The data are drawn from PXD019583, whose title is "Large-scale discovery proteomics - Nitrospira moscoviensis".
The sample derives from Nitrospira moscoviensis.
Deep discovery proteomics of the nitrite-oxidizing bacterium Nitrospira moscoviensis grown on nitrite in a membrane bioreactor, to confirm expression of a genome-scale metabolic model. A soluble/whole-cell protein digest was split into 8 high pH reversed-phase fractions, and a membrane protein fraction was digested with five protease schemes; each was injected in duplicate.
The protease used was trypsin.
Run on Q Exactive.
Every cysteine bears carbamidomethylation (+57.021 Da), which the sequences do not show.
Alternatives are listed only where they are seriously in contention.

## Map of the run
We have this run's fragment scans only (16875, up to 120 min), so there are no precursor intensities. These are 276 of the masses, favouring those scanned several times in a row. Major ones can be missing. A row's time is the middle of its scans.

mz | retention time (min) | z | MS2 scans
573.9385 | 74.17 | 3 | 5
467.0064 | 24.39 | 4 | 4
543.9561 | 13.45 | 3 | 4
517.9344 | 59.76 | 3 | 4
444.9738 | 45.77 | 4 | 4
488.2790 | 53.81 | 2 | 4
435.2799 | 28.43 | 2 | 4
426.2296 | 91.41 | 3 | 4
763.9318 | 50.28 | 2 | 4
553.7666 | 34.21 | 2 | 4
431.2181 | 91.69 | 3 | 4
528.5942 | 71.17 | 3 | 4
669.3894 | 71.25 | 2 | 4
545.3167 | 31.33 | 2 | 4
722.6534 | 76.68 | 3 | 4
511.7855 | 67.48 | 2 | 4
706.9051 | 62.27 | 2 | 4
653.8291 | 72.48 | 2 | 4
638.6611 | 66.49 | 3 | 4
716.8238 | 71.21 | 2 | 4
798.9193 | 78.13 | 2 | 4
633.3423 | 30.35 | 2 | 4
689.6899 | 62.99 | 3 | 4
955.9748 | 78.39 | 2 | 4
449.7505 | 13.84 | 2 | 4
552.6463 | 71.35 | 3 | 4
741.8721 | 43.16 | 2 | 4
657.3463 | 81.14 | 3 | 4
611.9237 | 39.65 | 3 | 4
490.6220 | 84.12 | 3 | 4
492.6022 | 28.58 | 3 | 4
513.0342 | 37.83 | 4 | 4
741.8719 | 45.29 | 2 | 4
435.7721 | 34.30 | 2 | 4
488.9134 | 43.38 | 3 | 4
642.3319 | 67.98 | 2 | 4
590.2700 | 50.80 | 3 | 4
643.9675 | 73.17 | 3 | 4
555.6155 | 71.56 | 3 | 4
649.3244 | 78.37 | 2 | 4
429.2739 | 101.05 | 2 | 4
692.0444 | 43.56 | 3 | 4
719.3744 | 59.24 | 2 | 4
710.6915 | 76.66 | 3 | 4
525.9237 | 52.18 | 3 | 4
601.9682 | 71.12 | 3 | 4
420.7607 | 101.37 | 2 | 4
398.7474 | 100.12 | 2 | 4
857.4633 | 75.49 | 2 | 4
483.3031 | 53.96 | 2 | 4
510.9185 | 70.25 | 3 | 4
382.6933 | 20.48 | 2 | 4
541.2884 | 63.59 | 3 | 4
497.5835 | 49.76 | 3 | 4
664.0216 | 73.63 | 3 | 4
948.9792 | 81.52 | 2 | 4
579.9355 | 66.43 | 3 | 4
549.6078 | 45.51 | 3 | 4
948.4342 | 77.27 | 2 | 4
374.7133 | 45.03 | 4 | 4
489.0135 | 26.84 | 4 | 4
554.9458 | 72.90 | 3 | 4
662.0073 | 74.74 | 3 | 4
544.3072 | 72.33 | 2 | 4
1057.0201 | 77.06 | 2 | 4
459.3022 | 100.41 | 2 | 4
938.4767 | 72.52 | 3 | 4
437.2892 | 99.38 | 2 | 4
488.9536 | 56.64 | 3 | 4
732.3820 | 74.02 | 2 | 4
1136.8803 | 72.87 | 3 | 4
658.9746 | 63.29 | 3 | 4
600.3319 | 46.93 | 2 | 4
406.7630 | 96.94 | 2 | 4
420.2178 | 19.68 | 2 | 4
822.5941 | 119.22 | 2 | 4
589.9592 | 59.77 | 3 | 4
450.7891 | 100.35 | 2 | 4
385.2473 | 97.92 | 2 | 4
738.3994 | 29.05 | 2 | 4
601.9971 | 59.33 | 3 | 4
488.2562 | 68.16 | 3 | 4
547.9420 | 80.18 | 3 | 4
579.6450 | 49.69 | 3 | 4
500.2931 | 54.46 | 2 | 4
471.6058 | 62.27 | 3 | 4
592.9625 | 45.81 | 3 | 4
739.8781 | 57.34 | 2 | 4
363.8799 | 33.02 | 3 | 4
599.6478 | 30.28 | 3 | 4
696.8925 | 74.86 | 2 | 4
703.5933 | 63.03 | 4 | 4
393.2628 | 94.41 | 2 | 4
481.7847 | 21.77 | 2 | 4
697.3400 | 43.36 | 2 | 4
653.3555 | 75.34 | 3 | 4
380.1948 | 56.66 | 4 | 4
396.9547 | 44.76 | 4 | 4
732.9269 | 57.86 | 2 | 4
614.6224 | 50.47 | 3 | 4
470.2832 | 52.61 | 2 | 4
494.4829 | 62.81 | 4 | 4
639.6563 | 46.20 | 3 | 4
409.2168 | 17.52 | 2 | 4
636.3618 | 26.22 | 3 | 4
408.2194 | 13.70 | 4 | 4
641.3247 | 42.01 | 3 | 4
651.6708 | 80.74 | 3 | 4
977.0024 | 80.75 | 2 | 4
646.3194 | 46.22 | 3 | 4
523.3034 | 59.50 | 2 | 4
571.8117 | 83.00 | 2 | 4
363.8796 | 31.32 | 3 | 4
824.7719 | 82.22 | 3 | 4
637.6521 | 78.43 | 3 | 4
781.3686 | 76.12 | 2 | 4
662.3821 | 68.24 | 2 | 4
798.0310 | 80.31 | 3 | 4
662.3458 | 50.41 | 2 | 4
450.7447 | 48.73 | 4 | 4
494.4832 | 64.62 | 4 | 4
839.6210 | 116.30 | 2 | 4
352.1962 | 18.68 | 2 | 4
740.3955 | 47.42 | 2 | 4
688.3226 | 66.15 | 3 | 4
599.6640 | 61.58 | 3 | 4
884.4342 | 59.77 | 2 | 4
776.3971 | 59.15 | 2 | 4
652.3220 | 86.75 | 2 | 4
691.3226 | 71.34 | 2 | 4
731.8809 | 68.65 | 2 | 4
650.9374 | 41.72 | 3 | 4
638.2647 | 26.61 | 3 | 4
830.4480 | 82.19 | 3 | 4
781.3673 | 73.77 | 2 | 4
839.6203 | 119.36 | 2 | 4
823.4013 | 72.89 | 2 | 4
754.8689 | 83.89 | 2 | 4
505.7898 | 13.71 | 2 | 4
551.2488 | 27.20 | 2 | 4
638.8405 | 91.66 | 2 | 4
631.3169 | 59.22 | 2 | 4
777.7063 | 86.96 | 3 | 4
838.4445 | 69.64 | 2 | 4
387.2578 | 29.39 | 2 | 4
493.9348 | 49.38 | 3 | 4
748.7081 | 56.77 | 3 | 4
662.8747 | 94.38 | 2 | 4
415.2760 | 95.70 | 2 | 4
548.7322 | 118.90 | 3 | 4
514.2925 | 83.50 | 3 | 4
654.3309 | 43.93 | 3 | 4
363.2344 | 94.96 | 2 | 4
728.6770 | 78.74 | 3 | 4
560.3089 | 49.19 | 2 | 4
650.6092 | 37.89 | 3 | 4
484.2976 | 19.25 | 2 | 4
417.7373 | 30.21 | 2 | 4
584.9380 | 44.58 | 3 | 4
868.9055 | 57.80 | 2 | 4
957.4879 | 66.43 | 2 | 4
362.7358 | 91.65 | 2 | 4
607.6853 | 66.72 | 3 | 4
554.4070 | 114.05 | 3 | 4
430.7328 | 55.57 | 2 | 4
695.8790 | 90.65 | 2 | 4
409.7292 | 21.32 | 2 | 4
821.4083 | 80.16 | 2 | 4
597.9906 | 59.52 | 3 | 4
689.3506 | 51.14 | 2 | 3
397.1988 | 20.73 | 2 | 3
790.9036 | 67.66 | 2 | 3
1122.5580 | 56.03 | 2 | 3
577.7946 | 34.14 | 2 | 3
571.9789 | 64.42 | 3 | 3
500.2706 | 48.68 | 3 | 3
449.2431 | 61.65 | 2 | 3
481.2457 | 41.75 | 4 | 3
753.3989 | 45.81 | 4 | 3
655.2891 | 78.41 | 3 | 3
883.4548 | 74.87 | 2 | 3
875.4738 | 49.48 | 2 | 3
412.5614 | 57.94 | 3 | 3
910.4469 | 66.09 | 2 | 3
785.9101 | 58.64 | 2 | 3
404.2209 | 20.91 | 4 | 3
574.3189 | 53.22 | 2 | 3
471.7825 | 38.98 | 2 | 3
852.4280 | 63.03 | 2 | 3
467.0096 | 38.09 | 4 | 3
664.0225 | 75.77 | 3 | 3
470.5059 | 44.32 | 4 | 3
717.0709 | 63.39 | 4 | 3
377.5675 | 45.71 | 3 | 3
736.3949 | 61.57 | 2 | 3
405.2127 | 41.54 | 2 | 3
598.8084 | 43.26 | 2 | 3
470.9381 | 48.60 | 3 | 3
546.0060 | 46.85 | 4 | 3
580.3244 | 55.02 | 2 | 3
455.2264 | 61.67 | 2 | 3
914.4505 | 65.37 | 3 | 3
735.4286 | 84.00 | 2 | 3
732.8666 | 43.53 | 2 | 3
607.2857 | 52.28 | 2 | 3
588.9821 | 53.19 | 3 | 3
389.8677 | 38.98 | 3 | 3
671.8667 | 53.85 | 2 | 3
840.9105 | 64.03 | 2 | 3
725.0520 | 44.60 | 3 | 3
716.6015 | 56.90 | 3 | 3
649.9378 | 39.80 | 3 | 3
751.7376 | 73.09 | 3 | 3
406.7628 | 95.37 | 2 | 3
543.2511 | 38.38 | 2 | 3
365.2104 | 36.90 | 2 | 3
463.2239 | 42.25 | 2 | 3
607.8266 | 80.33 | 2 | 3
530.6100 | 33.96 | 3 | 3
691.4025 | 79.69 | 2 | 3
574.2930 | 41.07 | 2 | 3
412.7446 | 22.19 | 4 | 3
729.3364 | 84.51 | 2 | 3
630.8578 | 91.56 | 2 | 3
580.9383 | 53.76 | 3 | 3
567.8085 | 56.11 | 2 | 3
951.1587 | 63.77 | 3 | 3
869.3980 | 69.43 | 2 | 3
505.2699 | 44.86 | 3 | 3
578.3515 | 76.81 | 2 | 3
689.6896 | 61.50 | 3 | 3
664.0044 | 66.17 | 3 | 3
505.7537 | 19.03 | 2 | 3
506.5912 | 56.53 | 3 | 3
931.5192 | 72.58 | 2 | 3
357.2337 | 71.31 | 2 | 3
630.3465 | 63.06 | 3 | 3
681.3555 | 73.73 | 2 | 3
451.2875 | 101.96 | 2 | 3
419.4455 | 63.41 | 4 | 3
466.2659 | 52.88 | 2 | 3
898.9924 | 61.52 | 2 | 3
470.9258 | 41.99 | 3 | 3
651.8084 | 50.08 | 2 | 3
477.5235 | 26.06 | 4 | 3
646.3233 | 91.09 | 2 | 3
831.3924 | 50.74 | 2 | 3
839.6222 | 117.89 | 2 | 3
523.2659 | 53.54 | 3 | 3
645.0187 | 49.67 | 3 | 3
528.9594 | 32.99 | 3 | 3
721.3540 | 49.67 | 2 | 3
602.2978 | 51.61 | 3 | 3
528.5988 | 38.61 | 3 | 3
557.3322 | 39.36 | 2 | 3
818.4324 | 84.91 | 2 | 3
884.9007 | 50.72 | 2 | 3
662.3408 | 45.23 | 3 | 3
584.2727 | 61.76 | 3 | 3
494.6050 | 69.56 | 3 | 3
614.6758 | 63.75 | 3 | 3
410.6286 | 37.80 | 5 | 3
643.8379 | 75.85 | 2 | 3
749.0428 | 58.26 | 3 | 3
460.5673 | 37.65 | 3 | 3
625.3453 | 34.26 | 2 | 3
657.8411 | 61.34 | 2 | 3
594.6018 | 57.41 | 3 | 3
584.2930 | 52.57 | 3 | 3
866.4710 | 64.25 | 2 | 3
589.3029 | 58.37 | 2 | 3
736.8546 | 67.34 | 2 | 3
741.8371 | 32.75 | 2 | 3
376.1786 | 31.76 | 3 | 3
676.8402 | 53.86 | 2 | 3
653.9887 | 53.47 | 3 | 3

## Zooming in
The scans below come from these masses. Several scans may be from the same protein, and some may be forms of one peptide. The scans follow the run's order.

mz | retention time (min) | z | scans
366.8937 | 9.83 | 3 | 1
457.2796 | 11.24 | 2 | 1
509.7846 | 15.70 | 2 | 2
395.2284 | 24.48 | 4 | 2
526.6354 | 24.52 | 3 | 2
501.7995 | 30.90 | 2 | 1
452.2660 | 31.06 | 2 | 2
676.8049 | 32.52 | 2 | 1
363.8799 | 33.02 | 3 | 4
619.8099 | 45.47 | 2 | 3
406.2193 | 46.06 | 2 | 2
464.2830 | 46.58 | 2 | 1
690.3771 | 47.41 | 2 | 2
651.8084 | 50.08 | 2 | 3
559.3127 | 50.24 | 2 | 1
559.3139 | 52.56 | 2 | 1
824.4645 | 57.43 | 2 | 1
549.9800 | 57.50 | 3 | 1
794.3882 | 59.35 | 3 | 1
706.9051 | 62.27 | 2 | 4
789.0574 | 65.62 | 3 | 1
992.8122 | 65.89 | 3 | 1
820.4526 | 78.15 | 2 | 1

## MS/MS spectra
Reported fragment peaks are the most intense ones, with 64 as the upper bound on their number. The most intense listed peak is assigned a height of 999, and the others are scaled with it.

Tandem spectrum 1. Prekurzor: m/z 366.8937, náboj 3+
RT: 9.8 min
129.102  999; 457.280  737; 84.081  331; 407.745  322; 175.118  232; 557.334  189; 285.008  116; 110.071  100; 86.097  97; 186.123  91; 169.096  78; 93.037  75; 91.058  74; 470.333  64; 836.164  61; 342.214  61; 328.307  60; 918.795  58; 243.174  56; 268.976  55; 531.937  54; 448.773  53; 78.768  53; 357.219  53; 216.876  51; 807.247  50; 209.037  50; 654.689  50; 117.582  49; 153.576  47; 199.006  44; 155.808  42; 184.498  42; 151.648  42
Suggested sequence: GKVTRPSVVR [0.99]
Fragment assignments:
129.102  999 <?>; 457.280  737 <y_8++>; 84.081  331 <immonium K-NH3>; 407.745  322 <y_7++>; 175.118  232 <y_1+>; 557.334  189 <y_5+>; 285.008  116 <?>; 110.071  100 <?>; 86.097  97 <?>; 186.123  91 <b_2+>; 169.096  78 <b_2-NH3+>; 93.037  75 <?>; 91.058  74 <?>; 470.333  64 <?>; 836.164  61 <?>; 342.214  61 <?>; 328.307  60 <?>; 918.795  58 <?>; 243.174  56 <?>; 268.976  55 <?>; 531.937  54 <?>; 448.773  53 <y_8-NH3++>; 78.768  53 <?>; 357.219  53 <y_6++>; 216.876  51 <?>; 807.247  50 <?>; 209.037  50 <?>; 654.689  50 <?>; 117.582  49 <?>; 153.576  47 <?>; 199.006  44 <?>; 155.808  42 <?>; 184.498  42 <?>; 151.648  42 <?>

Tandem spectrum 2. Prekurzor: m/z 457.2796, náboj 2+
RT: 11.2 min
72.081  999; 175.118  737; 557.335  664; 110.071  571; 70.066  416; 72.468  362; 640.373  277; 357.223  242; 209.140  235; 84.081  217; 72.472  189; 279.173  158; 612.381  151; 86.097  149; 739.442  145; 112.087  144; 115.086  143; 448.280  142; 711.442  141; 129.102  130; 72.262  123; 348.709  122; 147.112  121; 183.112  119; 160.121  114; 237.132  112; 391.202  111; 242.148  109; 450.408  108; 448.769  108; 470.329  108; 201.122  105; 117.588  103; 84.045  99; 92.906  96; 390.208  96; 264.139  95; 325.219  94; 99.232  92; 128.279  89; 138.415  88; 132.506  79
Suggested sequence: VTRPSVVR [0.90]
Fragment assignments:
72.081  999 <immonium V>; 175.118  737 <y_1+>; 557.335  664 <y_5+>; 110.071  571 <?>; 70.066  416 <immonium P>; 72.468  362 <?>; 640.373  277 <b_6+>; 357.223  242 <b_3+>; 209.140  235 <?>; 84.081  217 <?>; 72.472  189 <?>; 279.173  158 <y_5++>; 612.381  151 <a_6+>; 86.097  149 <?>; 739.442  145 <b_7+>; 112.087  144 <immonium R-NH3>; 115.086  143 <?>; 448.280  142 <?>; 711.442  141 <?>; 129.102  130 <?>; 72.262  123 <?>; 348.709  122 <y_6-NH3++>; 147.112  121 <?>; 183.112  119 <b_2-H2O+>; 160.121  114 <?>; 237.132  112 <?>; 391.202  111 <?>; 242.148  109 <?>; 450.408  108 <?>; 448.769  108 <parent-NH3++>; 470.329  108 <?>; 201.122  105 <b_2+>; 117.588  103 <?>; 84.045  99 <?>; 92.906  96 <?>; 390.208  96 <?>; 264.139  95 <?>; 325.219  94 <?>; 99.232  92 <?>; 128.279  89 <?>; 138.415  88 <?>; 132.506  79 <?>

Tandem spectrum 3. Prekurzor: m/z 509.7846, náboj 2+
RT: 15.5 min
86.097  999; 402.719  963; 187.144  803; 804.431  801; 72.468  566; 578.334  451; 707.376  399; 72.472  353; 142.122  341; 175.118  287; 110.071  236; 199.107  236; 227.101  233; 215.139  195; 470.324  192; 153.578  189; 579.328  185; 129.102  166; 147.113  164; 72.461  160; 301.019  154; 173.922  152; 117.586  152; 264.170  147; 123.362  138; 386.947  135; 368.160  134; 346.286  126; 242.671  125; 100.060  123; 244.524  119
Suggested sequence: ITPEFQKR [0.98]
Fragment assignments:
86.097  999 <immonium L/I>; 402.719  963 <y_6++>; 187.144  803 <a_2+>; 804.431  801 <y_6+>; 72.468  566 <?>; 578.334  451 <y_4+>; 707.376  399 <y_5+>; 72.472  353 <?>; 142.122  341 <?>; 175.118  287 <y_1+>; 110.071  236 <?>; 199.107  236 <int TP>; 227.101  233 <int PE>; 215.139  195 <b_2+>; 470.324  192 <?>; 153.578  189 <?>; 579.328  185 <?>; 129.102  166 <?>; 147.113  164 <?>; 72.461  160 <?>; 301.019  154 <?>; 173.922  152 <?>; 117.586  152 <?>; 264.170  147 <?>; 123.362  138 <?>; 386.947  135 <?>; 368.160  134 <?>; 346.286  126 <?>; 242.671  125 <?>; 100.060  123 <?>; 244.524  119 <?>

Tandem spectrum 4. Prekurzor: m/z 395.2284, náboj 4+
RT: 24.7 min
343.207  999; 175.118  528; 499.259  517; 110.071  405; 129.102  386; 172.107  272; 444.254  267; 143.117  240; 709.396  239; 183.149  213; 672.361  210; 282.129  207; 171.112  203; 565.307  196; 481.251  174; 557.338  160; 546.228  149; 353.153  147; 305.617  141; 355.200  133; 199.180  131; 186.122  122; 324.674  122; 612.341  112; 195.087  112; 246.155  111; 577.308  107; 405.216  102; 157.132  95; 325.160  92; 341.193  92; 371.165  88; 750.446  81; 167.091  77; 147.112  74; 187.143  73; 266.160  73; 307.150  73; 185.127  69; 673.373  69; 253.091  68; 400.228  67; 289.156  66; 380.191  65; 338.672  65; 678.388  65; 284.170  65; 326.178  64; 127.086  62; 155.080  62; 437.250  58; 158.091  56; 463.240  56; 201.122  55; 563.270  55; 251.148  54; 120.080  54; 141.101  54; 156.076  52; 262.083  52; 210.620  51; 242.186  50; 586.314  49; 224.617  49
Suggested sequence: VALKGPTTTPIGTGHK [0.90]
Fragment assignments:
343.207  999 <?>; 175.118  528 <?>; 499.259  517 <y_5+>; 110.071  405 <immonium H>; 129.102  386 <y_1-H2O+>; 172.107  272 <?>; 444.254  267 <?>; 143.117  240 <a_2+>; 709.396  239 <y_7+>; 183.149  213 <?>; 672.361  210 <?>; 282.129  207 <?>; 171.112  203 <b_2+>; 565.307  196 <?>; 481.251  174 <y_5-H2O+>; 557.338  160 <?>; 546.228  149 <?>; 353.153  147 <int GTGH>; 305.617  141 <?>; 355.200  133 <y_7++>; 199.180  131 <?>; 186.122  122 <?>; 324.674  122 <?>; 612.341  112 <y_6+>; 195.087  112 <?>; 246.155  111 <?>; 577.308  107 <?>; 405.216  102 <?>; 157.132  95 <?>; 325.160  92 <?>; 341.193  92 <y_3+>; 371.165  88 <?>; 750.446  81 <b_8-H2O+>; 167.091  77 <y_5+++>; 147.112  74 <y_1+>; 187.143  73 <?>; 266.160  73 <y_2-H2O+>; 307.150  73 <?>; 185.127  69 <?>; 673.373  69 <?>; 253.091  68 <?>; 400.228  67 <?>; 289.156  66 <?>; 380.191  65 <?>; 338.672  65 <?>; 678.388  65 <?>; 284.170  65 <y_2+>; 326.178  64 <?>; 127.086  62 <?>; 155.080  62 <?>; 437.250  58 <?>; 158.091  56 <?>; 463.240  56 <?>; 201.122  55 <?>; 563.270  55 <?>; 251.148  54 <?>; 120.080  54 <?>; 141.101  54 <?>; 156.076  52 <?>; 262.083  52 <?>; 210.620  51 <?>; 242.186  50 <?>; 586.314  49 <?>; 224.617  49 <?>
Likely co-fragmented peptide: M[Oxidation]NLHDLTPAR (3+, m/z 395.20): y_1+ 175.12, y_2+ 246.16, b_2+ 262.08, y_3+ 343.21, y_4+ 444.25, y_5+ 557.34, y_6+ 672.36

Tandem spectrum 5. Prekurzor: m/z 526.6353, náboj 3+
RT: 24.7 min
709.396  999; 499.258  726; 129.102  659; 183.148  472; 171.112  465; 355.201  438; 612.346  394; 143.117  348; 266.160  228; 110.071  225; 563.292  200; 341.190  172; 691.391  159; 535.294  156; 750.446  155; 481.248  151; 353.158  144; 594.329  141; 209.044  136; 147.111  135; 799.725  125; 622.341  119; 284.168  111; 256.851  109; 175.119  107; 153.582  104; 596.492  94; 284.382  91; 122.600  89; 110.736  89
The same neutral mass as scan 4, in a different charge state and at about the same time. The peaks in common include scan 4's b_2+, y_1+, y_2+, y_3+, y_5+, y_6+, y_7+ and y_7++.
Suggested sequence: VALKGPTTTPIGTGHK [0.90]
Fragment assignments:
709.396  999 <y_7+>; 499.258  726 <y_5+>; 129.102  659 <y_1-H2O+>; 183.148  472 <?>; 171.112  465 <b_2+>; 355.201  438 <y_7++>; 612.346  394 <y_6+>; 143.117  348 <a_2+>; 266.160  228 <y_2-H2O+>; 110.071  225 <immonium H>; 563.292  200 <int PIGTGH>; 341.190  172 <y_3+>; 691.391  159 <y_7-H2O+>; 535.294  156 <?>; 750.446  155 <b_8-H2O+>; 481.248  151 <y_5-H2O+>; 353.158  144 <?>; 594.329  141 <y_6-H2O+>; 209.044  136 <?>; 147.111  135 <y_1+>; 799.725  125 <?>; 622.341  119 <?>; 284.168  111 <y_2+>; 256.851  109 <?>; 175.119  107 <?>; 153.582  104 <?>; 596.492  94 <?>; 284.382  91 <?>; 122.600  89 <?>; 110.736  89 <?>

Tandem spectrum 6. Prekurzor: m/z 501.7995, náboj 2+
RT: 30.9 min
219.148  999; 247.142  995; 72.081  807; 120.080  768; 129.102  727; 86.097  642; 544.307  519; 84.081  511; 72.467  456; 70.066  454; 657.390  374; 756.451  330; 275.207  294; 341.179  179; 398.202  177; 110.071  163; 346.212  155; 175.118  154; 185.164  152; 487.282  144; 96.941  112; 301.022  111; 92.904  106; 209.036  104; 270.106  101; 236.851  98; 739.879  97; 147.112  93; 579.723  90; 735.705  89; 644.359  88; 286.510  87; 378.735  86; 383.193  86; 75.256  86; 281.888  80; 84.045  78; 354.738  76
Suggested sequence: VFVIGPDKK [0.99]
Fragment assignments:
219.148  999 <a_2+>; 247.142  995 <b_2+>; 72.081  807 <immonium V>; 120.080  768 <immonium F>; 129.102  727 <y_1-H2O+>; 86.097  642 <immonium L/I>; 544.307  519 <y_5+>; 84.081  511 <immonium K-NH3>; 72.467  456 <?>; 70.066  454 <immonium P>; 657.390  374 <y_6+>; 756.451  330 <y_7+>; 275.207  294 <y_2+>; 341.179  179 <int PDK>; 398.202  177 <int GPDK>; 110.071  163 <?>; 346.212  155 <b_3+>; 175.118  154 <?>; 185.164  152 <?>; 487.282  144 <y_4+>; 96.941  112 <?>; 301.022  111 <?>; 92.904  106 <?>; 209.036  104 <?>; 270.106  101 <int GPD>; 236.851  98 <?>; 739.879  97 <?>; 147.112  93 <y_1+>; 579.723  90 <?>; 735.705  89 <?>; 644.359  88 <?>; 286.510  87 <?>; 378.735  86 <y_7++>; 383.193  86 <int IGPD>; 75.256  86 <?>; 281.888  80 <?>; 84.045  78 <?>; 354.738  76 <?>

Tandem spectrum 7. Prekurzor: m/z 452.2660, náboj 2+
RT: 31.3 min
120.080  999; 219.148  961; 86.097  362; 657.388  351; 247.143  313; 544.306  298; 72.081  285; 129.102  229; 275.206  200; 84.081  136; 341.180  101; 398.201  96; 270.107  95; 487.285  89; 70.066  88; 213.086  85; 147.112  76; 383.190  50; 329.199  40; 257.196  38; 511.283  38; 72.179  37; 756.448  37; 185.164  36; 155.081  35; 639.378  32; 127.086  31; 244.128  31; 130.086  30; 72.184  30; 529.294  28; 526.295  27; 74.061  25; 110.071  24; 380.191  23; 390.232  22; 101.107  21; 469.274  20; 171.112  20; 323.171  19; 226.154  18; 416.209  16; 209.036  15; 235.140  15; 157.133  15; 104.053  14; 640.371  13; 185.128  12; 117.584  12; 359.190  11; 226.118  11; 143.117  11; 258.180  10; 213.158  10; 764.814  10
Relative to scan 6, this peptide measures about 99.07 Da lighter. Shared peaks include that scan's y_1+, y_2+, y_4+, y_5+ and y_6+. Moved by the same mass, divided by the ion's charge: scan 6's b_3+ to 247.14 (b_2+ here), y_7++ to 329.20 (y_6++ here).
Suggested sequence: FVIGPDKK [0.99]
Fragment assignments:
120.080  999 <immonium F>; 219.148  961 <a_2+>; 86.097  362 <immonium L/I>; 657.388  351 <y_6+>; 247.143  313 <b_2+>; 544.306  298 <y_5+>; 72.081  285 <immonium V>; 129.102  229 <y_1-H2O+>; 275.206  200 <y_2+>; 84.081  136 <immonium K-NH3>; 341.180  101 <int PDK>; 398.201  96 <int GPDK>; 270.107  95 <int GPD>; 487.285  89 <y_4+>; 70.066  88 <immonium P>; 213.086  85 <int PD>; 147.112  76 <y_1+>; 383.190  50 <int IGPD>; 329.199  40 <y_6++>; 257.196  38 <y_2-H2O+>; 511.283  38 <?>; 72.179  37 <?>; 756.448  37 <?>; 185.164  36 <int VI-CO>; 155.081  35 <int GP>; 639.378  32 <y_6-H2O+>; 127.086  31 <int GP-CO>; 244.128  31 <int DK>; 130.086  30 <y_1-NH3+>; 72.184  30 <?>; 529.294  28 <?>; 526.295  27 <y_5-H2O+>; 74.061  25 <?>; 110.071  24 <?>; 380.191  23 <?>; 390.232  22 <y_3+>; 101.107  21 <immonium K>; 469.274  20 <y_4-H2O+>; 171.112  20 <int IG>; 323.171  19 <?>; 226.154  18 <?>; 416.209  16 <?>; 209.036  15 <?>; 235.140  15 <y_4-H2O++>; 157.133  15 <?>; 104.053  14 <?>; 640.371  13 <?>; 185.128  12 <?>; 117.584  12 <?>; 359.190  11 <?>; 226.118  11 <?>; 143.117  11 <int IG-CO>; 258.180  10 <y_2-NH3+>; 213.158  10 <int VI>; 764.814  10 <?>

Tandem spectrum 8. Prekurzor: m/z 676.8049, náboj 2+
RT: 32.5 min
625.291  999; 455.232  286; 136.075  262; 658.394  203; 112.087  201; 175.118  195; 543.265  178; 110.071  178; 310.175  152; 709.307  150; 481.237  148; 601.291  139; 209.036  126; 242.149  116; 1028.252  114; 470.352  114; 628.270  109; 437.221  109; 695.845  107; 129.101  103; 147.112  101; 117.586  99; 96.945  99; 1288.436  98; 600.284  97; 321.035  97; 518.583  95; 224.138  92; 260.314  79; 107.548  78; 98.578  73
Suggested sequence: unidentified

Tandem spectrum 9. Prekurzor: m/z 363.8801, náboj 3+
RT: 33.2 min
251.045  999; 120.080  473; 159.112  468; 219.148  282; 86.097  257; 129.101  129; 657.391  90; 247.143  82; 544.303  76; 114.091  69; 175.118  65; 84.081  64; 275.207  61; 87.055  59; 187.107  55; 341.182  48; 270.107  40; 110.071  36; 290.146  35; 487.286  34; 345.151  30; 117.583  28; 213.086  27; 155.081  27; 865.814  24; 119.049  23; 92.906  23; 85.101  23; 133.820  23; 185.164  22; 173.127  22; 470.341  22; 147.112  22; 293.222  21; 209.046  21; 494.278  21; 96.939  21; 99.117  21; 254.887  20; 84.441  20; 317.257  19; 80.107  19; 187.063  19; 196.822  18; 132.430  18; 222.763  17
Compared with scan 6, this peptide measures about 87.03 Da heavier. Shared peaks include that scan's y_1+, y_2+, y_4+, y_5+ and y_6+.
Suggested sequence: SVFVIGPDKK [0.99]
Fragment assignments:
251.045  999 <?>; 120.080  473 <immonium F>; 159.112  468 <a_2+>; 219.148  282 <?>; 86.097  257 <immonium L/I>; 129.101  129 <y_1-H2O+>; 657.391  90 <y_6+>; 247.143  82 <?>; 544.303  76 <y_5+>; 114.091  69 <?>; 175.118  65 <?>; 84.081  64 <immonium K-NH3>; 275.207  61 <y_2+>; 87.055  59 <?>; 187.107  55 <b_2+>; 341.182  48 <int PDK>; 270.107  40 <int GPD>; 110.071  36 <?>; 290.146  35 <?>; 487.286  34 <y_4+>; 345.151  30 <?>; 117.583  28 <?>; 213.086  27 <?>; 155.081  27 <?>; 865.814  24 <?>; 119.049  23 <?>; 92.906  23 <?>; 85.101  23 <?>; 133.820  23 <?>; 185.164  22 <?>; 173.127  22 <?>; 470.341  22 <?>; 147.112  22 <y_1+>; 293.222  21 <?>; 209.046  21 <?>; 494.278  21 <?>; 96.939  21 <?>; 99.117  21 <?>; 254.887  20 <?>; 84.441  20 <?>; 317.257  19 <?>; 80.107  19 <?>; 187.063  19 <?>; 196.822  18 <?>; 132.430  18 <?>; 222.763  17 <?>

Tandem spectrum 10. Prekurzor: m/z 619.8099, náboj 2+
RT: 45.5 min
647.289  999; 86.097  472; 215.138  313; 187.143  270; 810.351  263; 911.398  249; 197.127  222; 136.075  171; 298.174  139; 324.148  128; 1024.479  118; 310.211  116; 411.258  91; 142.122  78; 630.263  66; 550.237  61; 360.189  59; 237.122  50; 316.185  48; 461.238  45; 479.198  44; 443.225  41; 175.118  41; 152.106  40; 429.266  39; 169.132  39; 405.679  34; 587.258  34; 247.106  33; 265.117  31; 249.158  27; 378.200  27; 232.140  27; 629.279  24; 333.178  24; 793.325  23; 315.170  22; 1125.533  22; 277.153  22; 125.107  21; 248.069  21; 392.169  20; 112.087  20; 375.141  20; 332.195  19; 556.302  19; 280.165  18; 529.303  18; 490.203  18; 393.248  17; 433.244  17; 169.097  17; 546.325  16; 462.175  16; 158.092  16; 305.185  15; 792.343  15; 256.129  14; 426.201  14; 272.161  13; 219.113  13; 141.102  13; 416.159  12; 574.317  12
Suggested sequence: LTLTYPASCGR [0.99]
Fragment assignments:
647.289  999 <y_6+>; 86.097  472 <immonium L/I>; 215.138  313 <b_2+>; 187.143  270 <a_2+>; 810.351  263 <y_7+>; 911.398  249 <y_8+>; 197.127  222 <b_2-H2O+>; 136.075  171 <immonium Y>; 298.174  139 <int TLT-H2O>; 324.148  128 <y_6++>; 1024.479  118 <y_9+>; 310.211  116 <b_3-H2O+>; 411.258  91 <b_4-H2O+>; 142.122  78 <?>; 630.263  66 <y_6-NH3+>; 550.237  61 <y_5+>; 360.189  59 <int LTY-H2O>; 237.122  50 <int TY-CO>; 316.185  48 <int TLT>; 461.238  45 <?>; 479.198  44 <y_4+>; 443.225  41 <?>; 175.118  41 <y_1+>; 152.106  40 <?>; 429.266  39 <b_4+>; 169.132  39 <?>; 405.679  34 <y_7++>; 587.258  34 <?>; 247.106  33 <int TY-H2O>; 265.117  31 <int TY>; 249.158  27 <?>; 378.200  27 <int LTY>; 232.140  27 <y_2+>; 629.279  24 <y_6-H2O+>; 333.178  24 <?>; 793.325  23 <y_7-NH3+>; 315.170  22 <?>; 1125.533  22 <y_10+>; 277.153  22 <?>; 125.107  21 <?>; 248.069  21 <int SC>; 392.169  20 <y_3+>; 112.087  20 <immonium R-NH3>; 375.141  20 <y_3-NH3+>; 332.195  19 <?>; 556.302  19 <?>; 280.165  18 <?>; 529.303  18 <?>; 490.203  18 <?>; 393.248  17 <?>; 433.244  17 <?>; 169.097  17 <int PA>; 546.325  16 <?>; 462.175  16 <y_4-NH3+>; 158.092  16 <y_1-NH3+>; 305.185  15 <?>; 792.343  15 <y_7-H2O+>; 256.129  14 <int PAS>; 426.201  14 <?>; 272.161  13 <?>; 219.113  13 <?>; 141.102  13 <int PA-CO>; 416.159  12 <int PASC>; 574.317  12 <b_5-H2O+>

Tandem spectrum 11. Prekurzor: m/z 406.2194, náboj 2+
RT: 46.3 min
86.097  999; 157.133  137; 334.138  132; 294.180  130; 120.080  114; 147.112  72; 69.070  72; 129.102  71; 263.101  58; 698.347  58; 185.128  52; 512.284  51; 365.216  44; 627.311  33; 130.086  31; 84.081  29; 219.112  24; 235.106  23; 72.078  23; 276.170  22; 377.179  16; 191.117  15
Suggested sequence: IADFAFK [0.99]
Fragment assignments:
86.097  999 <immonium L/I>; 157.133  137 <a_2+>; 334.138  132 <int ADF>; 294.180  130 <y_2+>; 120.080  114 <immonium F>; 147.112  72 <y_1+>; 69.070  72 <?>; 129.102  71 <y_1-H2O+>; 263.101  58 <int DF>; 698.347  58 <y_6+>; 185.128  52 <b_2+>; 512.284  51 <y_4+>; 365.216  44 <y_3+>; 627.311  33 <y_5+>; 130.086  31 <y_1-NH3+>; 84.081  29 <immonium K-NH3>; 219.112  24 <int FA>; 235.106  23 <int DF-CO>; 72.078  23 <?>; 276.170  22 <y_2-H2O+>; 377.179  16 <?>; 191.117  15 <int FA-CO>

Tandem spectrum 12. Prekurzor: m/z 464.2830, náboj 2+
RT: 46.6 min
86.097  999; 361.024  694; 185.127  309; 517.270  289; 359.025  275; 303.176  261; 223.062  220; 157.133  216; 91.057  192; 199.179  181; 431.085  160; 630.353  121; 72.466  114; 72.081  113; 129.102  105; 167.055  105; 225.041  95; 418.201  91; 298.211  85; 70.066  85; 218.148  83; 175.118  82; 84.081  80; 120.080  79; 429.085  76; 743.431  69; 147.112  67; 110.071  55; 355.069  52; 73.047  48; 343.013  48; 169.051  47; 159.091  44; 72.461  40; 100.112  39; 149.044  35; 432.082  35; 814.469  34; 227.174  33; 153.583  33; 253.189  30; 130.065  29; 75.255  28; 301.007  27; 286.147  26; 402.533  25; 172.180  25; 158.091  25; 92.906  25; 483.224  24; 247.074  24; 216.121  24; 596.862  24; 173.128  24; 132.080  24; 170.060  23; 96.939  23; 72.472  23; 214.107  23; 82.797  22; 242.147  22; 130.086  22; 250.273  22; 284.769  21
Suggested sequence: LALIVDAGR [0.99]
Fragment assignments:
86.097  999 <immonium L/I>; 361.024  694 <?>; 185.127  309 <b_2+>; 517.270  289 <y_5+>; 359.025  275 <?>; 303.176  261 <y_3+>; 223.062  220 <?>; 157.133  216 <a_2+>; 91.057  192 <?>; 199.179  181 <int LI-CO>; 431.085  160 <?>; 630.353  121 <y_6+>; 72.466  114 <?>; 72.081  113 <immonium V>; 129.102  105 <?>; 167.055  105 <?>; 225.041  95 <?>; 418.201  91 <y_4+>; 298.211  85 <b_3+>; 70.066  85 <?>; 218.148  83 <?>; 175.118  82 <y_1+>; 84.081  80 <?>; 120.080  79 <?>; 429.085  76 <?>; 743.431  69 <y_7+>; 147.112  67 <?>; 110.071  55 <?>; 355.069  52 <?>; 73.047  48 <?>; 343.013  48 <?>; 169.051  47 <?>; 159.091  44 <?>; 72.461  40 <?>; 100.112  39 <?>; 149.044  35 <?>; 432.082  35 <?>; 814.469  34 <y_8+>; 227.174  33 <int LI>; 153.583  33 <?>; 253.189  30 <?>; 130.065  29 <?>; 75.255  28 <?>; 301.007  27 <?>; 286.147  26 <y_3-NH3+>; 402.533  25 <?>; 172.180  25 <?>; 158.091  25 <y_1-NH3+>; 92.906  25 <?>; 483.224  24 <?>; 247.074  24 <?>; 216.121  24 <?>; 596.862  24 <?>; 173.128  24 <?>; 132.080  24 <?>; 170.060  23 <?>; 96.939  23 <?>; 72.472  23 <?>; 214.107  23 <?>; 82.797  22 <?>; 242.147  22 <?>; 130.086  22 <?>; 250.273  22 <?>; 284.769  21 <?>

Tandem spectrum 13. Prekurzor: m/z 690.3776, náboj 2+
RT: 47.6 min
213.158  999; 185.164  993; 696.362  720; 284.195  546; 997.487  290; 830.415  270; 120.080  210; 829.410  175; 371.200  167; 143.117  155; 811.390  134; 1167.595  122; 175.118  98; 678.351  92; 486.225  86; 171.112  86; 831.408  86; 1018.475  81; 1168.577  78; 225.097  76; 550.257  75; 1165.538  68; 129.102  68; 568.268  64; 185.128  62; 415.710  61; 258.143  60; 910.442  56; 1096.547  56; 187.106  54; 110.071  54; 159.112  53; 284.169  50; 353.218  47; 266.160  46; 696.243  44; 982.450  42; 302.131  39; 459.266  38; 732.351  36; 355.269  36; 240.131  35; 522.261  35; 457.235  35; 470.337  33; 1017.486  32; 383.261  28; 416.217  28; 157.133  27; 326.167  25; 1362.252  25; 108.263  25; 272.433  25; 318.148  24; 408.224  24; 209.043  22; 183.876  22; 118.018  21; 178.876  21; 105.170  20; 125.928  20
Suggested sequence: VIAVSVDPLDSHK [0.99]
Fragment assignments:
213.158  999 <b_2+>; 185.164  993 <a_2+>; 696.362  720 <y_6+>; 284.195  546 <b_3+>; 997.487  290 <y_9+>; 830.415  270 <?>; 120.080  210 <?>; 829.410  175 <?>; 371.200  167 <y_3+>; 143.117  155 <int AV-CO>; 811.390  134 <y_7+>; 1167.595  122 <y_11+>; 175.118  98 <?>; 678.351  92 <y_6-H2O+>; 486.225  86 <y_4+>; 171.112  86 <int AV>; 831.408  86 <?>; 1018.475  81 <?>; 1168.577  78 <?>; 225.097  76 <int SH>; 550.257  75 <int PLDSH>; 1165.538  68 <?>; 129.102  68 <y_1-H2O+>; 568.268  64 <?>; 185.128  62 <int IA>; 415.710  61 <?>; 258.143  60 <int AVS>; 910.442  56 <y_8+>; 1096.547  56 <y_10+>; 187.106  54 <int VS>; 110.071  54 <immonium H>; 159.112  53 <int VS-CO>; 284.169  50 <y_2+>; 353.218  47 <?>; 266.160  46 <y_2-H2O+>; 696.243  44 <?>; 982.450  42 <?>; 302.131  39 <int SVD>; 459.266  38 <?>; 732.351  36 <?>; 355.269  36 <a_4+>; 240.131  35 <int AVS-H2O>; 522.261  35 <?>; 457.235  35 <?>; 470.337  33 <?>; 1017.486  32 <?>; 383.261  28 <b_4+>; 416.217  28 <?>; 157.133  27 <int IA-CO>; 326.167  25 <int DPL>; 1362.252  25 <?>; 108.263  25 <?>; 272.433  25 <?>; 318.148  24 <?>; 408.224  24 <?>; 209.043  22 <?>; 183.876  22 <?>; 118.018  21 <?>; 178.876  21 <?>; 105.170  20 <?>; 125.928  20 <?>

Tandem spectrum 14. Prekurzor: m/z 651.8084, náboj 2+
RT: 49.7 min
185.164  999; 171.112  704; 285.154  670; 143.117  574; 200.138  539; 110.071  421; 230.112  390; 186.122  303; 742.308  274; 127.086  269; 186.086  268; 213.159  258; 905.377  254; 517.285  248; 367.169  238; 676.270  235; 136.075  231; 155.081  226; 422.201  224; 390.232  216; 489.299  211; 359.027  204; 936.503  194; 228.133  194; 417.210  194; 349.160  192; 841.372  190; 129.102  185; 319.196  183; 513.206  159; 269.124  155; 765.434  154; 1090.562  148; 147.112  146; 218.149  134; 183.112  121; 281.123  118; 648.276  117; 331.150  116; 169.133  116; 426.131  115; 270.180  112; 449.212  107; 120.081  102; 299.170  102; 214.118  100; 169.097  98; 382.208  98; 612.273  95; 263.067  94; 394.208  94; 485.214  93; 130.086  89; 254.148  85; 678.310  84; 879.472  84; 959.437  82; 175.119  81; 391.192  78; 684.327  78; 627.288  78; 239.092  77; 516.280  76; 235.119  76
Suggested sequence: VANLYDM[Oxidation]IHPN [0.99]
Fragment assignments:
185.164  999 <?>; 171.112  704 <b_2+>; 285.154  670 <b_3+>; 143.117  574 <a_2+>; 200.138  539 <?>; 110.071  421 <immonium H>; 230.112  390 <y_2+>; 186.122  303 <?>; 742.308  274 <y_6+>; 127.086  269 <?>; 186.086  268 <?>; 213.159  258 <?>; 905.377  254 <y_7+>; 517.285  248 <?>; 367.169  238 <y_3+>; 676.270  235 <?>; 136.075  231 <immonium Y>; 155.081  226 <?>; 422.201  224 <?>; 390.232  216 <?>; 489.299  211 <?>; 359.027  204 <?>; 936.503  194 <?>; 228.133  194 <?>; 417.210  194 <?>; 349.160  192 <y_3-H2O+>; 841.372  190 <y_7-CH4SO+>; 129.102  185 <?>; 319.196  183 <?>; 513.206  159 <int DM[Oxidation]IH>; 269.124  155 <?>; 765.434  154 <?>; 1090.562  148 <?>; 147.112  146 <?>; 218.149  134 <?>; 183.112  121 <?>; 281.123  118 <?>; 648.276  117 <?>; 331.150  116 <?>; 169.133  116 <?>; 426.131  115 <int YDM[Oxidation]>; 270.180  112 <?>; 449.212  107 <?>; 120.081  102 <?>; 299.170  102 <int ANL>; 214.118  100 <?>; 169.097  98 <?>; 382.208  98 <?>; 612.273  95 <?>; 263.067  94 <?>; 394.208  94 <?>; 485.214  93 <?>; 130.086  89 <?>; 254.148  85 <?>; 678.310  84 <?>; 879.472  84 <?>; 959.437  82 <?>; 175.119  81 <?>; 391.192  78 <int NLY>; 684.327  78 <?>; 627.288  78 <y_5+>; 239.092  77 <?>; 516.280  76 <?>; 235.119  76 <?>

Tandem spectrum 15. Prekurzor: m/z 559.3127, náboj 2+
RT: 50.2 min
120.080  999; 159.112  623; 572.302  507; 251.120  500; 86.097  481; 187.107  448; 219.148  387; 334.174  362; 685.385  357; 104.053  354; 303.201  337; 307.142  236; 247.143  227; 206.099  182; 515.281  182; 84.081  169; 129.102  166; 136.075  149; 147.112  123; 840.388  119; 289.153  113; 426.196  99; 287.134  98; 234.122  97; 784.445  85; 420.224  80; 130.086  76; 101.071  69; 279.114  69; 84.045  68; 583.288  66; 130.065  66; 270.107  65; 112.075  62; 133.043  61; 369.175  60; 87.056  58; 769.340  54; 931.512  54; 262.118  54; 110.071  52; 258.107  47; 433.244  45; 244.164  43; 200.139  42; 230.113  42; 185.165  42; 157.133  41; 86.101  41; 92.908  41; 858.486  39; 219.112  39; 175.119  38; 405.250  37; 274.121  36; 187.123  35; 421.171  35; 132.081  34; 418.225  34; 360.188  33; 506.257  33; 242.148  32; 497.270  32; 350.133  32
Against scan 9, the neutral mass is about 27.99 Da heavier. Shared peaks include that scan's b_2+ and y_1+. Moved by the same mass: scan 9's y_2+ to 303.20, y_4+ to 515.28, y_5+ to 572.30, y_6+ to 685.39.
Suggested sequence: SVFVIGPDK[Formyl]K [0.90]
Fragment assignments:
120.080  999 <immonium F>; 159.112  623 <a_2+>; 572.302  507 <y_5+>; 251.120  500 <?>; 86.097  481 <immonium L/I>; 187.107  448 <b_2+>; 219.148  387 <int VF-CO>; 334.174  362 <b_3+>; 685.385  357 <y_6+>; 104.053  354 <?>; 303.201  337 <y_2+>; 307.142  236 <?>; 247.143  227 <int VF>; 206.099  182 <?>; 515.281  182 <y_4+>; 84.081  169 <immonium K-NH3>; 129.102  166 <y_1-H2O+>; 136.075  149 <?>; 147.112  123 <y_1+>; 840.388  119 <?>; 289.153  113 <?>; 426.196  99 <int GPDK[Formyl]>; 287.134  98 <?>; 234.122  97 <?>; 784.445  85 <y_7+>; 420.224  80 <?>; 130.086  76 <y_1-NH3+>; 101.071  69 <?>; 279.114  69 <?>; 84.045  68 <?>; 583.288  66 <?>; 130.065  66 <?>; 270.107  65 <int GPD>; 112.075  62 <?>; 133.043  61 <?>; 369.175  60 <int PDK[Formyl]>; 87.056  58 <?>; 769.340  54 <?>; 931.512  54 <y_8+>; 262.118  54 <?>; 110.071  52 <?>; 258.107  47 <?>; 433.244  45 <b_4+>; 244.164  43 <?>; 200.139  42 <?>; 230.113  42 <?>; 185.165  42 <?>; 157.133  41 <?>; 86.101  41 <?>; 92.908  41 <?>; 858.486  39 <?>; 219.112  39 <?>; 175.119  38 <?>; 405.250  37 <a_4+>; 274.121  36 <?>; 187.123  35 <?>; 421.171  35 <?>; 132.081  34 <?>; 418.225  34 <y_3+>; 360.188  33 <?>; 506.257  33 <?>; 242.148  32 <?>; 497.270  32 <y_4-H2O+>; 350.133  32 <?>

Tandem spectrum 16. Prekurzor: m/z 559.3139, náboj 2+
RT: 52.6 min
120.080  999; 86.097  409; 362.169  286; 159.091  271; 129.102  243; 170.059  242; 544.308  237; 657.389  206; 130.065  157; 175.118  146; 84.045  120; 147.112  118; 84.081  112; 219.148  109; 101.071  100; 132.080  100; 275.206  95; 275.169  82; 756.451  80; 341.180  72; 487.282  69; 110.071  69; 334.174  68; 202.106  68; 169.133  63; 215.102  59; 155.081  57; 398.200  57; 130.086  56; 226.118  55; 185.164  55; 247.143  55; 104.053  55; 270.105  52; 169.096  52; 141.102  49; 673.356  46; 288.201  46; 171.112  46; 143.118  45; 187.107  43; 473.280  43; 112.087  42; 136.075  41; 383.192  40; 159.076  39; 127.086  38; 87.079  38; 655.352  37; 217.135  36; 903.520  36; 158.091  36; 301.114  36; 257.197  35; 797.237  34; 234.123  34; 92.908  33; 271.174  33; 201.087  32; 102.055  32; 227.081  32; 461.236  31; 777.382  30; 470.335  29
Relative to scan 9, this peptide measures about 27.99 Da heavier. The peaks in common include scan 9's y_1+, y_2+, y_4+, y_5+ and y_6+. Moved by the same mass: that scan's b_2+ to 215.10.
Suggested sequence: [Formyl]-SVFVIGPDKK [0.70] / S[Formyl]VFVIGPDKK [0.20]
Same sequence; the site is what is uncertain.
Fragment assignments under the best match:
120.080  999 <immonium F>; 86.097  409 <immonium L/I>; 362.169  286 <b_3+>; 159.091  271 <?>; 129.102  243 <y_1-H2O+>; 170.059  242 <?>; 544.308  237 <y_5+>; 657.389  206 <y_6+>; 130.065  157 <?>; 175.118  146 <?>; 84.045  120 <?>; 147.112  118 <y_1+>; 84.081  112 <immonium K-NH3>; 219.148  109 <int VF-CO>; 101.071  100 <?>; 132.080  100 <?>; 275.206  95 <y_2+>; 275.169  82 <?>; 756.451  80 <y_7+>; 341.180  72 <int PDK>; 487.282  69 <y_4+>; 110.071  69 <?>; 334.174  68 <a_3+>; 202.106  68 <?>; 169.133  63 <?>; 215.102  59 <b_2+>; 155.081  57 <int GP>; 398.200  57 <int GPDK>; 130.086  56 <y_1-NH3+>; 226.118  55 <?>; 185.164  55 <?>; 247.143  55 <int VF>; 104.053  55 <?>; 270.105  52 <int GPD>; 169.096  52 <?>; 141.102  49 <?>; 673.356  46 <?>; 288.201  46 <?>; 171.112  46 <int IG>; 143.118  45 <int IG-CO>; 187.107  43 <a_2+>; 473.280  43 <?>; 112.087  42 <?>; 136.075  41 <?>; 383.192  40 <int IGPD>; 159.076  39 <?>; 127.086  38 <int GP-CO>; 87.079  38 <?>; 655.352  37 <?>; 217.135  36 <?>; 903.520  36 <y_8+>; 158.091  36 <?>; 301.114  36 <?>; 257.197  35 <y_2-H2O+>; 797.237  34 <?>; 234.123  34 <?>; 92.908  33 <?>; 271.174  33 <?>; 201.087  32 <?>; 102.055  32 <?>; 227.081  32 <?>; 461.236  31 <b_4+>; 777.382  30 <?>; 470.335  29 <?>

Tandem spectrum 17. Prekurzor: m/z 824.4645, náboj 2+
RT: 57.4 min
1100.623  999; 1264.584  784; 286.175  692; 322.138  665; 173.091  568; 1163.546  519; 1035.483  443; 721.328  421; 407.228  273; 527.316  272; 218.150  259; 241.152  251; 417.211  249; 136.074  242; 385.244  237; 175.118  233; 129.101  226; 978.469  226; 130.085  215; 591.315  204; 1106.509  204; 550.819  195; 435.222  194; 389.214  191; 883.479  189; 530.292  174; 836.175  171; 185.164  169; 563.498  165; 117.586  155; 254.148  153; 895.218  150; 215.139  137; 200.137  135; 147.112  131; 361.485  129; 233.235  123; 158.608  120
Suggested sequence: YGTLLPDKTIQSIAK [0.90]
Fragment assignments:
1100.623  999 <y_10+>; 1264.584  784 <?>; 286.175  692 <?>; 322.138  665 <b_3+>; 173.091  568 <?>; 1163.546  519 <?>; 1035.483  443 <?>; 721.328  421 <?>; 407.228  273 <a_4+>; 527.316  272 <?>; 218.150  259 <y_2+>; 241.152  251 <?>; 417.211  249 <b_4-H2O+>; 136.074  242 <immonium Y>; 385.244  237 <int GTLL>; 175.118  233 <?>; 129.101  226 <y_1-H2O+>; 978.469  226 <?>; 130.085  215 <y_1-NH3+>; 591.315  204 <?>; 1106.509  204 <?>; 550.819  195 <y_10++>; 435.222  194 <b_4+>; 389.214  191 <?>; 883.479  189 <?>; 530.292  174 <b_5-H2O+>; 836.175  171 <?>; 185.164  169 <?>; 563.498  165 <?>; 117.586  155 <?>; 254.148  153 <?>; 895.218  150 <?>; 215.139  137 <?>; 200.137  135 <y_2-H2O+>; 147.112  131 <y_1+>; 361.485  129 <?>; 233.235  123 <?>; 158.608  120 <?>

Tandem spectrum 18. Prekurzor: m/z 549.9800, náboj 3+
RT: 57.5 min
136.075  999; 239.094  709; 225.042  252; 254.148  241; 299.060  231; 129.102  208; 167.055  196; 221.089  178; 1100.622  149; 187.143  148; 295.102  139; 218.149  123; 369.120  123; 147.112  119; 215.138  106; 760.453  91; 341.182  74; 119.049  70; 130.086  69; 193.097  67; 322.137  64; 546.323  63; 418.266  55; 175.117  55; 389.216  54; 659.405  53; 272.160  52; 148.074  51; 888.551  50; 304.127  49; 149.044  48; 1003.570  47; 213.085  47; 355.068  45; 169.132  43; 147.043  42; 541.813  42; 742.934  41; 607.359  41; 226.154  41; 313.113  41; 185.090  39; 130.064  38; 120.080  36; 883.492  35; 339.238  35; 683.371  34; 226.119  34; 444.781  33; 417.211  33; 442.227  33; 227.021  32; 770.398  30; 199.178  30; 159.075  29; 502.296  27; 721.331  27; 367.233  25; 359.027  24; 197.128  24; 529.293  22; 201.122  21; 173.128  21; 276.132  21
The same neutral mass as scan 17, at another charge and at about the same time. The peaks in common include scan 17's b_3+, y_1+, y_2+ and y_10+.
Suggested sequence: YGTLLPDKTIQSIAK [0.99]
Fragment assignments:
136.075  999 <immonium Y>; 239.094  709 <?>; 225.042  252 <?>; 254.148  241 <int GTL-H2O>; 299.060  231 <?>; 129.102  208 <y_1-H2O+>; 167.055  196 <?>; 221.089  178 <b_2+>; 1100.622  149 <y_10+>; 187.143  148 <int TL-CO>; 295.102  139 <?>; 218.149  123 <y_2+>; 369.120  123 <?>; 147.112  119 <y_1+>; 215.138  106 <int TL>; 760.453  91 <y_7+>; 341.182  74 <int PDK>; 119.049  70 <?>; 130.086  69 <y_1-NH3+>; 193.097  67 <a_2+>; 322.137  64 <b_3+>; 546.323  63 <y_5+>; 418.266  55 <y_4+>; 175.117  55 <?>; 389.216  54 <?>; 659.405  53 <y_6+>; 272.160  52 <int GTL>; 148.074  51 <?>; 888.551  50 <y_8+>; 304.127  49 <b_3-H2O+>; 149.044  48 <?>; 1003.570  47 <y_9+>; 213.085  47 <int PD>; 355.068  45 <?>; 169.132  43 <?>; 147.043  42 <?>; 541.813  42 <y_10-H2O++>; 742.934  41 <y_14++>; 607.359  41 <y_11++>; 226.154  41 <?>; 313.113  41 <?>; 185.090  39 <int PD-CO>; 130.064  38 <?>; 120.080  36 <?>; 883.492  35 <?>; 339.238  35 <?>; 683.371  34 <int PDKTIQ>; 226.119  34 <?>; 444.781  33 <y_8++>; 417.211  33 <b_4-H2O+>; 442.227  33 <int PDKT>; 227.021  32 <?>; 770.398  30 <?>; 199.178  30 <?>; 159.075  29 <int GT>; 502.296  27 <y_9++>; 721.331  27 <?>; 367.233  25 <?>; 359.027  24 <?>; 197.128  24 <int TL-H2O>; 529.293  22 <y_5-NH3+>; 201.122  21 <y_2-NH3+>; 173.128  21 <?>; 276.132  21 <?>

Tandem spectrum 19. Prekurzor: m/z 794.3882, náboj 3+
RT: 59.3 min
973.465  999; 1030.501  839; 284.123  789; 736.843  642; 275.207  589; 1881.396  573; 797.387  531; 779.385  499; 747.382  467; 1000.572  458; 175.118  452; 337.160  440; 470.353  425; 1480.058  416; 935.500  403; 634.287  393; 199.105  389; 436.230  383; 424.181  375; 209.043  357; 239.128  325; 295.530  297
Suggested sequence: AQHVITM[Oxidation]IPGEGTGPEICEAVR [0.90]
Fragment assignments:
973.465  999 <y_8+>; 1030.501  839 <y_9+>; 284.123  789 <int PGE>; 736.843  642 <?>; 275.207  589 <?>; 1881.396  573 <?>; 797.387  531 <b_7+>; 779.385  499 <b_7-H2O+>; 747.382  467 <y_6+>; 1000.572  458 <?>; 175.118  452 <y_1+>; 337.160  440 <b_3+>; 470.353  425 <?>; 1480.058  416 <?>; 935.500  403 <?>; 634.287  393 <y_5+>; 199.105  389 <?>; 436.230  383 <b_4+>; 424.181  375 <?>; 209.043  357 <?>; 239.128  325 <?>; 295.530  297 <?>

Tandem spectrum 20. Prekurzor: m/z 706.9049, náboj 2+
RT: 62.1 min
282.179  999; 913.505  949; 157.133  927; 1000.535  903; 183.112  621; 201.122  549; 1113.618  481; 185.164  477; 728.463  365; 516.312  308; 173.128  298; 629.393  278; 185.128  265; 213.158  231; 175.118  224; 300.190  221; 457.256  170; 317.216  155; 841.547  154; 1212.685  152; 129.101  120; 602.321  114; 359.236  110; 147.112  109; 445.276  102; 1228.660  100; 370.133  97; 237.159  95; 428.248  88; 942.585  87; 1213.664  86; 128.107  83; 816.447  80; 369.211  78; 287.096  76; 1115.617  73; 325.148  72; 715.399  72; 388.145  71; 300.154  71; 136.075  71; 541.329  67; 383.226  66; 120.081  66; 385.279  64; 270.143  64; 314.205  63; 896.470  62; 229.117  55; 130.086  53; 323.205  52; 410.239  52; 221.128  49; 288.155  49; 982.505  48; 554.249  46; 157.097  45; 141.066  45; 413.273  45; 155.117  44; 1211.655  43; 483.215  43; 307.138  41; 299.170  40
Suggested sequence: VTVISPTLNEALR [0.99]
Fragment assignments:
282.179  999 <b_3-H2O+>; 913.505  949 <y_8+>; 157.133  927 <int AL-CO>; 1000.535  903 <y_9+>; 183.112  621 <b_2-H2O+>; 201.122  549 <b_2+>; 1113.618  481 <y_10+>; 185.164  477 <int VI-CO>; 728.463  365 <?>; 516.312  308 <?>; 173.128  298 <a_2+>; 629.393  278 <?>; 185.128  265 <int AL>; 213.158  231 <int VI>; 175.118  224 <y_1+>; 300.190  221 <b_3+>; 457.256  170 <y_8++>; 317.216  155 <?>; 841.547  154 <?>; 1212.685  152 <y_11+>; 129.101  120 <?>; 602.321  114 <y_5+>; 359.236  110 <y_3+>; 147.112  109 <?>; 445.276  102 <?>; 1228.660  100 <?>; 370.133  97 <?>; 237.159  95 <?>; 428.248  88 <?>; 942.585  87 <?>; 1213.664  86 <?>; 128.107  83 <?>; 816.447  80 <y_7+>; 369.211  78 <?>; 287.096  76 <?>; 1115.617  73 <?>; 325.148  72 <?>; 715.399  72 <y_6+>; 388.145  71 <?>; 300.154  71 <?>; 136.075  71 <?>; 541.329  67 <?>; 383.226  66 <?>; 120.081  66 <?>; 385.279  64 <a_4+>; 270.143  64 <?>; 314.205  63 <int TVI>; 896.470  62 <y_8-NH3+>; 229.117  55 <?>; 130.086  53 <?>; 323.205  52 <?>; 410.239  52 <?>; 221.128  49 <?>; 288.155  49 <?>; 982.505  48 <?>; 554.249  46 <?>; 157.097  45 <?>; 141.066  45 <?>; 413.273  45 <b_4+>; 155.117  44 <?>; 1211.655  43 <?>; 483.215  43 <?>; 307.138  41 <?>; 299.170  40 <?>

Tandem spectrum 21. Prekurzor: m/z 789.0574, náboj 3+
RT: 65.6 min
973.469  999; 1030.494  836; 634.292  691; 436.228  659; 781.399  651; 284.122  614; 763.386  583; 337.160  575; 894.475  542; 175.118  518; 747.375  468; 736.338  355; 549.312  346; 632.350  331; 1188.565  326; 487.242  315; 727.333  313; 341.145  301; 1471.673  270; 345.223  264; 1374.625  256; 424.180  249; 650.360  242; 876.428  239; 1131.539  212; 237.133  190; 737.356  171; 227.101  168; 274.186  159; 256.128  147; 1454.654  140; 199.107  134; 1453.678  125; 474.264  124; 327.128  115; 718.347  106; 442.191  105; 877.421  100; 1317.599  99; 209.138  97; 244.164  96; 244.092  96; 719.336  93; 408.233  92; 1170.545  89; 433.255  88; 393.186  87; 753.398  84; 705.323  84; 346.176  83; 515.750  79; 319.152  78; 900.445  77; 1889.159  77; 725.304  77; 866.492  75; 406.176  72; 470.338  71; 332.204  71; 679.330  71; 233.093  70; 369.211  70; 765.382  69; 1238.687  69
Against scan 19, this peptide measures about 15.99 Da lighter. Shared peaks include scan 19's b_3+, b_4+, y_1+, y_5+, y_6+, y_8+ and y_9+. Moved by the same mass: that scan's b_7+ to 781.40.
Suggested sequence: AQHVITMIPGEGTGPEICEAVR [0.99]
Fragment assignments:
973.469  999 <y_8+>; 1030.494  836 <y_9+>; 634.292  691 <y_5+>; 436.228  659 <b_4+>; 781.399  651 <b_7+>; 284.122  614 <int PGE>; 763.386  583 <b_7-H2O+>; 337.160  575 <b_3+>; 894.475  542 <b_8+>; 175.118  518 <y_1+>; 747.375  468 <y_6+>; 736.338  355 <y_14++>; 549.312  346 <b_5+>; 632.350  331 <b_6-H2O+>; 1188.565  326 <y_11+>; 487.242  315 <y_8++>; 727.333  313 <y_14-H2O++>; 341.145  301 <int PGEG>; 1471.673  270 <y_14+>; 345.223  264 <y_3+>; 1374.625  256 <y_13+>; 424.180  249 <?>; 650.360  242 <b_6+>; 876.428  239 <y_7+>; 1131.539  212 <y_10+>; 237.133  190 <int HV>; 737.356  171 <?>; 227.101  168 <int PE>; 274.186  159 <y_2+>; 256.128  147 <int TGP>; 1454.654  140 <y_14-NH3+>; 199.107  134 <int PE-CO>; 1453.678  125 <y_14-H2O+>; 474.264  124 <y_4+>; 327.128  115 <?>; 718.347  106 <?>; 442.191  105 <int PGEGT>; 877.421  100 <?>; 1317.599  99 <y_12+>; 209.138  97 <int HV-CO>; 244.164  96 <?>; 244.092  96 <int GEG>; 719.336  93 <?>; 408.233  92 <a_4+>; 1170.545  89 <y_11-H2O+>; 433.255  88 <?>; 393.186  87 <?>; 753.398  84 <?>; 705.323  84 <?>; 346.176  83 <int ITM>; 515.750  79 <y_9++>; 319.152  78 <b_3-H2O+>; 900.445  77 <?>; 1889.159  77 <?>; 725.304  77 <?>; 866.492  75 <a_8+>; 406.176  72 <?>; 470.338  71 <?>; 332.204  71 <?>; 679.330  71 <?>; 233.093  70 <int TM>; 369.211  70 <?>; 765.382  69 <?>; 1238.687  69 <?>

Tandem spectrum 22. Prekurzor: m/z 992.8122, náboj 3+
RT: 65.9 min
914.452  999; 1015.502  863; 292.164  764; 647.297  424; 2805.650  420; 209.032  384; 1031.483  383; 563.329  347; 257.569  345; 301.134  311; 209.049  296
Suggested sequence: YKVATPANWKDGEDCIITPAVNDAEAK [0.60]
Fragment assignments:
914.452  999 <y_9+>; 1015.502  863 <y_10+>; 292.164  764 <b_2+>; 647.297  424 <y_6+>; 2805.650  420 <?>; 209.032  384 <?>; 1031.483  383 <?>; 563.329  347 <?>; 257.569  345 <?>; 301.134  311 <?>; 209.049  296 <?>

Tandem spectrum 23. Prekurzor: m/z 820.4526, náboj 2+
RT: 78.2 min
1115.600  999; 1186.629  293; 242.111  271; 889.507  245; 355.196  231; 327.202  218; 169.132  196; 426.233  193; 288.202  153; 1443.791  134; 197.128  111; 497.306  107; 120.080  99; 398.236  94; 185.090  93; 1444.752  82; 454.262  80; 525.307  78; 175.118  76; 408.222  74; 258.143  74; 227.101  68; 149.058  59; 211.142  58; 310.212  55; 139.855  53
Suggested sequence: VPSGLAPEPLVYELR [0.90]
Fragment assignments:
1115.600  999 <y_9+>; 1186.629  293 <y_10+>; 242.111  271 <int PSG>; 889.507  245 <y_7+>; 355.196  231 <int PSGL>; 327.202  218 <?>; 169.132  196 <a_2+>; 426.233  193 <int PSGLA>; 288.202  153 <y_2+>; 1443.791  134 <y_13+>; 197.128  111 <b_2+>; 497.306  107 <a_6+>; 120.080  99 <?>; 398.236  94 <?>; 185.090  93 <int PS>; 1444.752  82 <?>; 454.262  80 <b_5+>; 525.307  78 <b_6+>; 175.118  76 <y_1+>; 408.222  74 <?>; 258.143  74 <int SGL>; 227.101  68 <int PE>; 149.058  59 <?>; 211.142  58 <int PL>; 310.212  55 <int PLV>; 139.855  53 <?>

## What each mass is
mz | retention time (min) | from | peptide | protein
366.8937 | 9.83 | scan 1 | GKVTRPSVVR | def
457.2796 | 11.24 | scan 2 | VTRPSVVR | def
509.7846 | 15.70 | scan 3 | ITPEFQKR | bcp3
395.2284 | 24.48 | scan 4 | VALKGPTTTPIGTGHK | IDH
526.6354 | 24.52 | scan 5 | VALKGPTTTPIGTGHK | IDH
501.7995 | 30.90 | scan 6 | VFVIGPDKK | bcp3
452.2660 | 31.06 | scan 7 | FVIGPDKK | bcp3
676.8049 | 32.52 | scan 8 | unknown | -
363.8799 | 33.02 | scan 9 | SVFVIGPDKK | bcp3
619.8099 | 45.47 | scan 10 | LTLTYPASCGR | bcp3
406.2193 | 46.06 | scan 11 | IADFAFK | IDH
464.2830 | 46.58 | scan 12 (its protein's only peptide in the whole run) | LALIVDAGR | L-threonylcarbamoyladenylate synthase (A0A0K2GBZ3) (rests on one peptide)
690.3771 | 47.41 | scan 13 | VIAVSVDPLDSHK | bcp3
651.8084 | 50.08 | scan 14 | VANLYDM[Oxidation]IHPN | bcp3
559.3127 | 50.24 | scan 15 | SVFVIGPDK[Formyl]K | bcp3
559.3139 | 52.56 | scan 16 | [Formyl]-SVFVIGPDKK (site uncertain) | bcp3
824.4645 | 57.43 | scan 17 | YGTLLPDKTIQSIAK | IDH
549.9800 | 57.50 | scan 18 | YGTLLPDKTIQSIAK | IDH
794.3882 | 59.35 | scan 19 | AQHVITM[Oxidation]IPGEGTGPEICEAVR | IDH
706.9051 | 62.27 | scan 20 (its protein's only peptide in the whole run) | VTVISPTLNEALR | precorrin-2 dehydrogenase (A0A0K2GB39) (rests on one peptide)
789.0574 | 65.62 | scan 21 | AQHVITMIPGEGTGPEICEAVR | IDH
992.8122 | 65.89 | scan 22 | YKVATPANWKDGEDCIITPAVNDAEAK (uncertain) | bcp3, if the peptide is right
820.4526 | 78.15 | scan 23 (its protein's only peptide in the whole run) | VPSGLAPEPLVYELR | Putative Uncharacterized ABC-type transport system, permease component YbbP (A0A0K2G6V5) (rests on one peptide)

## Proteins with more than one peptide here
- Scans 1 and 2: 2 peptides of Peptide deformylase (def, A0A0K2GCZ5). These scans cover residues 104-113 of its 179 residues.
- Scans 3, 6, 7, 9, 10, 13, 14, 15 and 16: 7 peptides of Peroxiredoxin (bcp3, A0A0K2GCR5). These scans cover residues 55-62, 66-78, 104-114, 123-132 and 135-145 of its 211 residues. Scan 22 may belong here too.
- Scans 4, 5, 11, 17, 18, 19 and 21: 4 peptides of Isocitrate dehydrogenase [NAD] catalytic subunit 5, mitochondrial (IDH, A0A0K2GFJ5). These scans cover residues 2-23, 48-62, 65-80 and 151-157 of its 337 residues.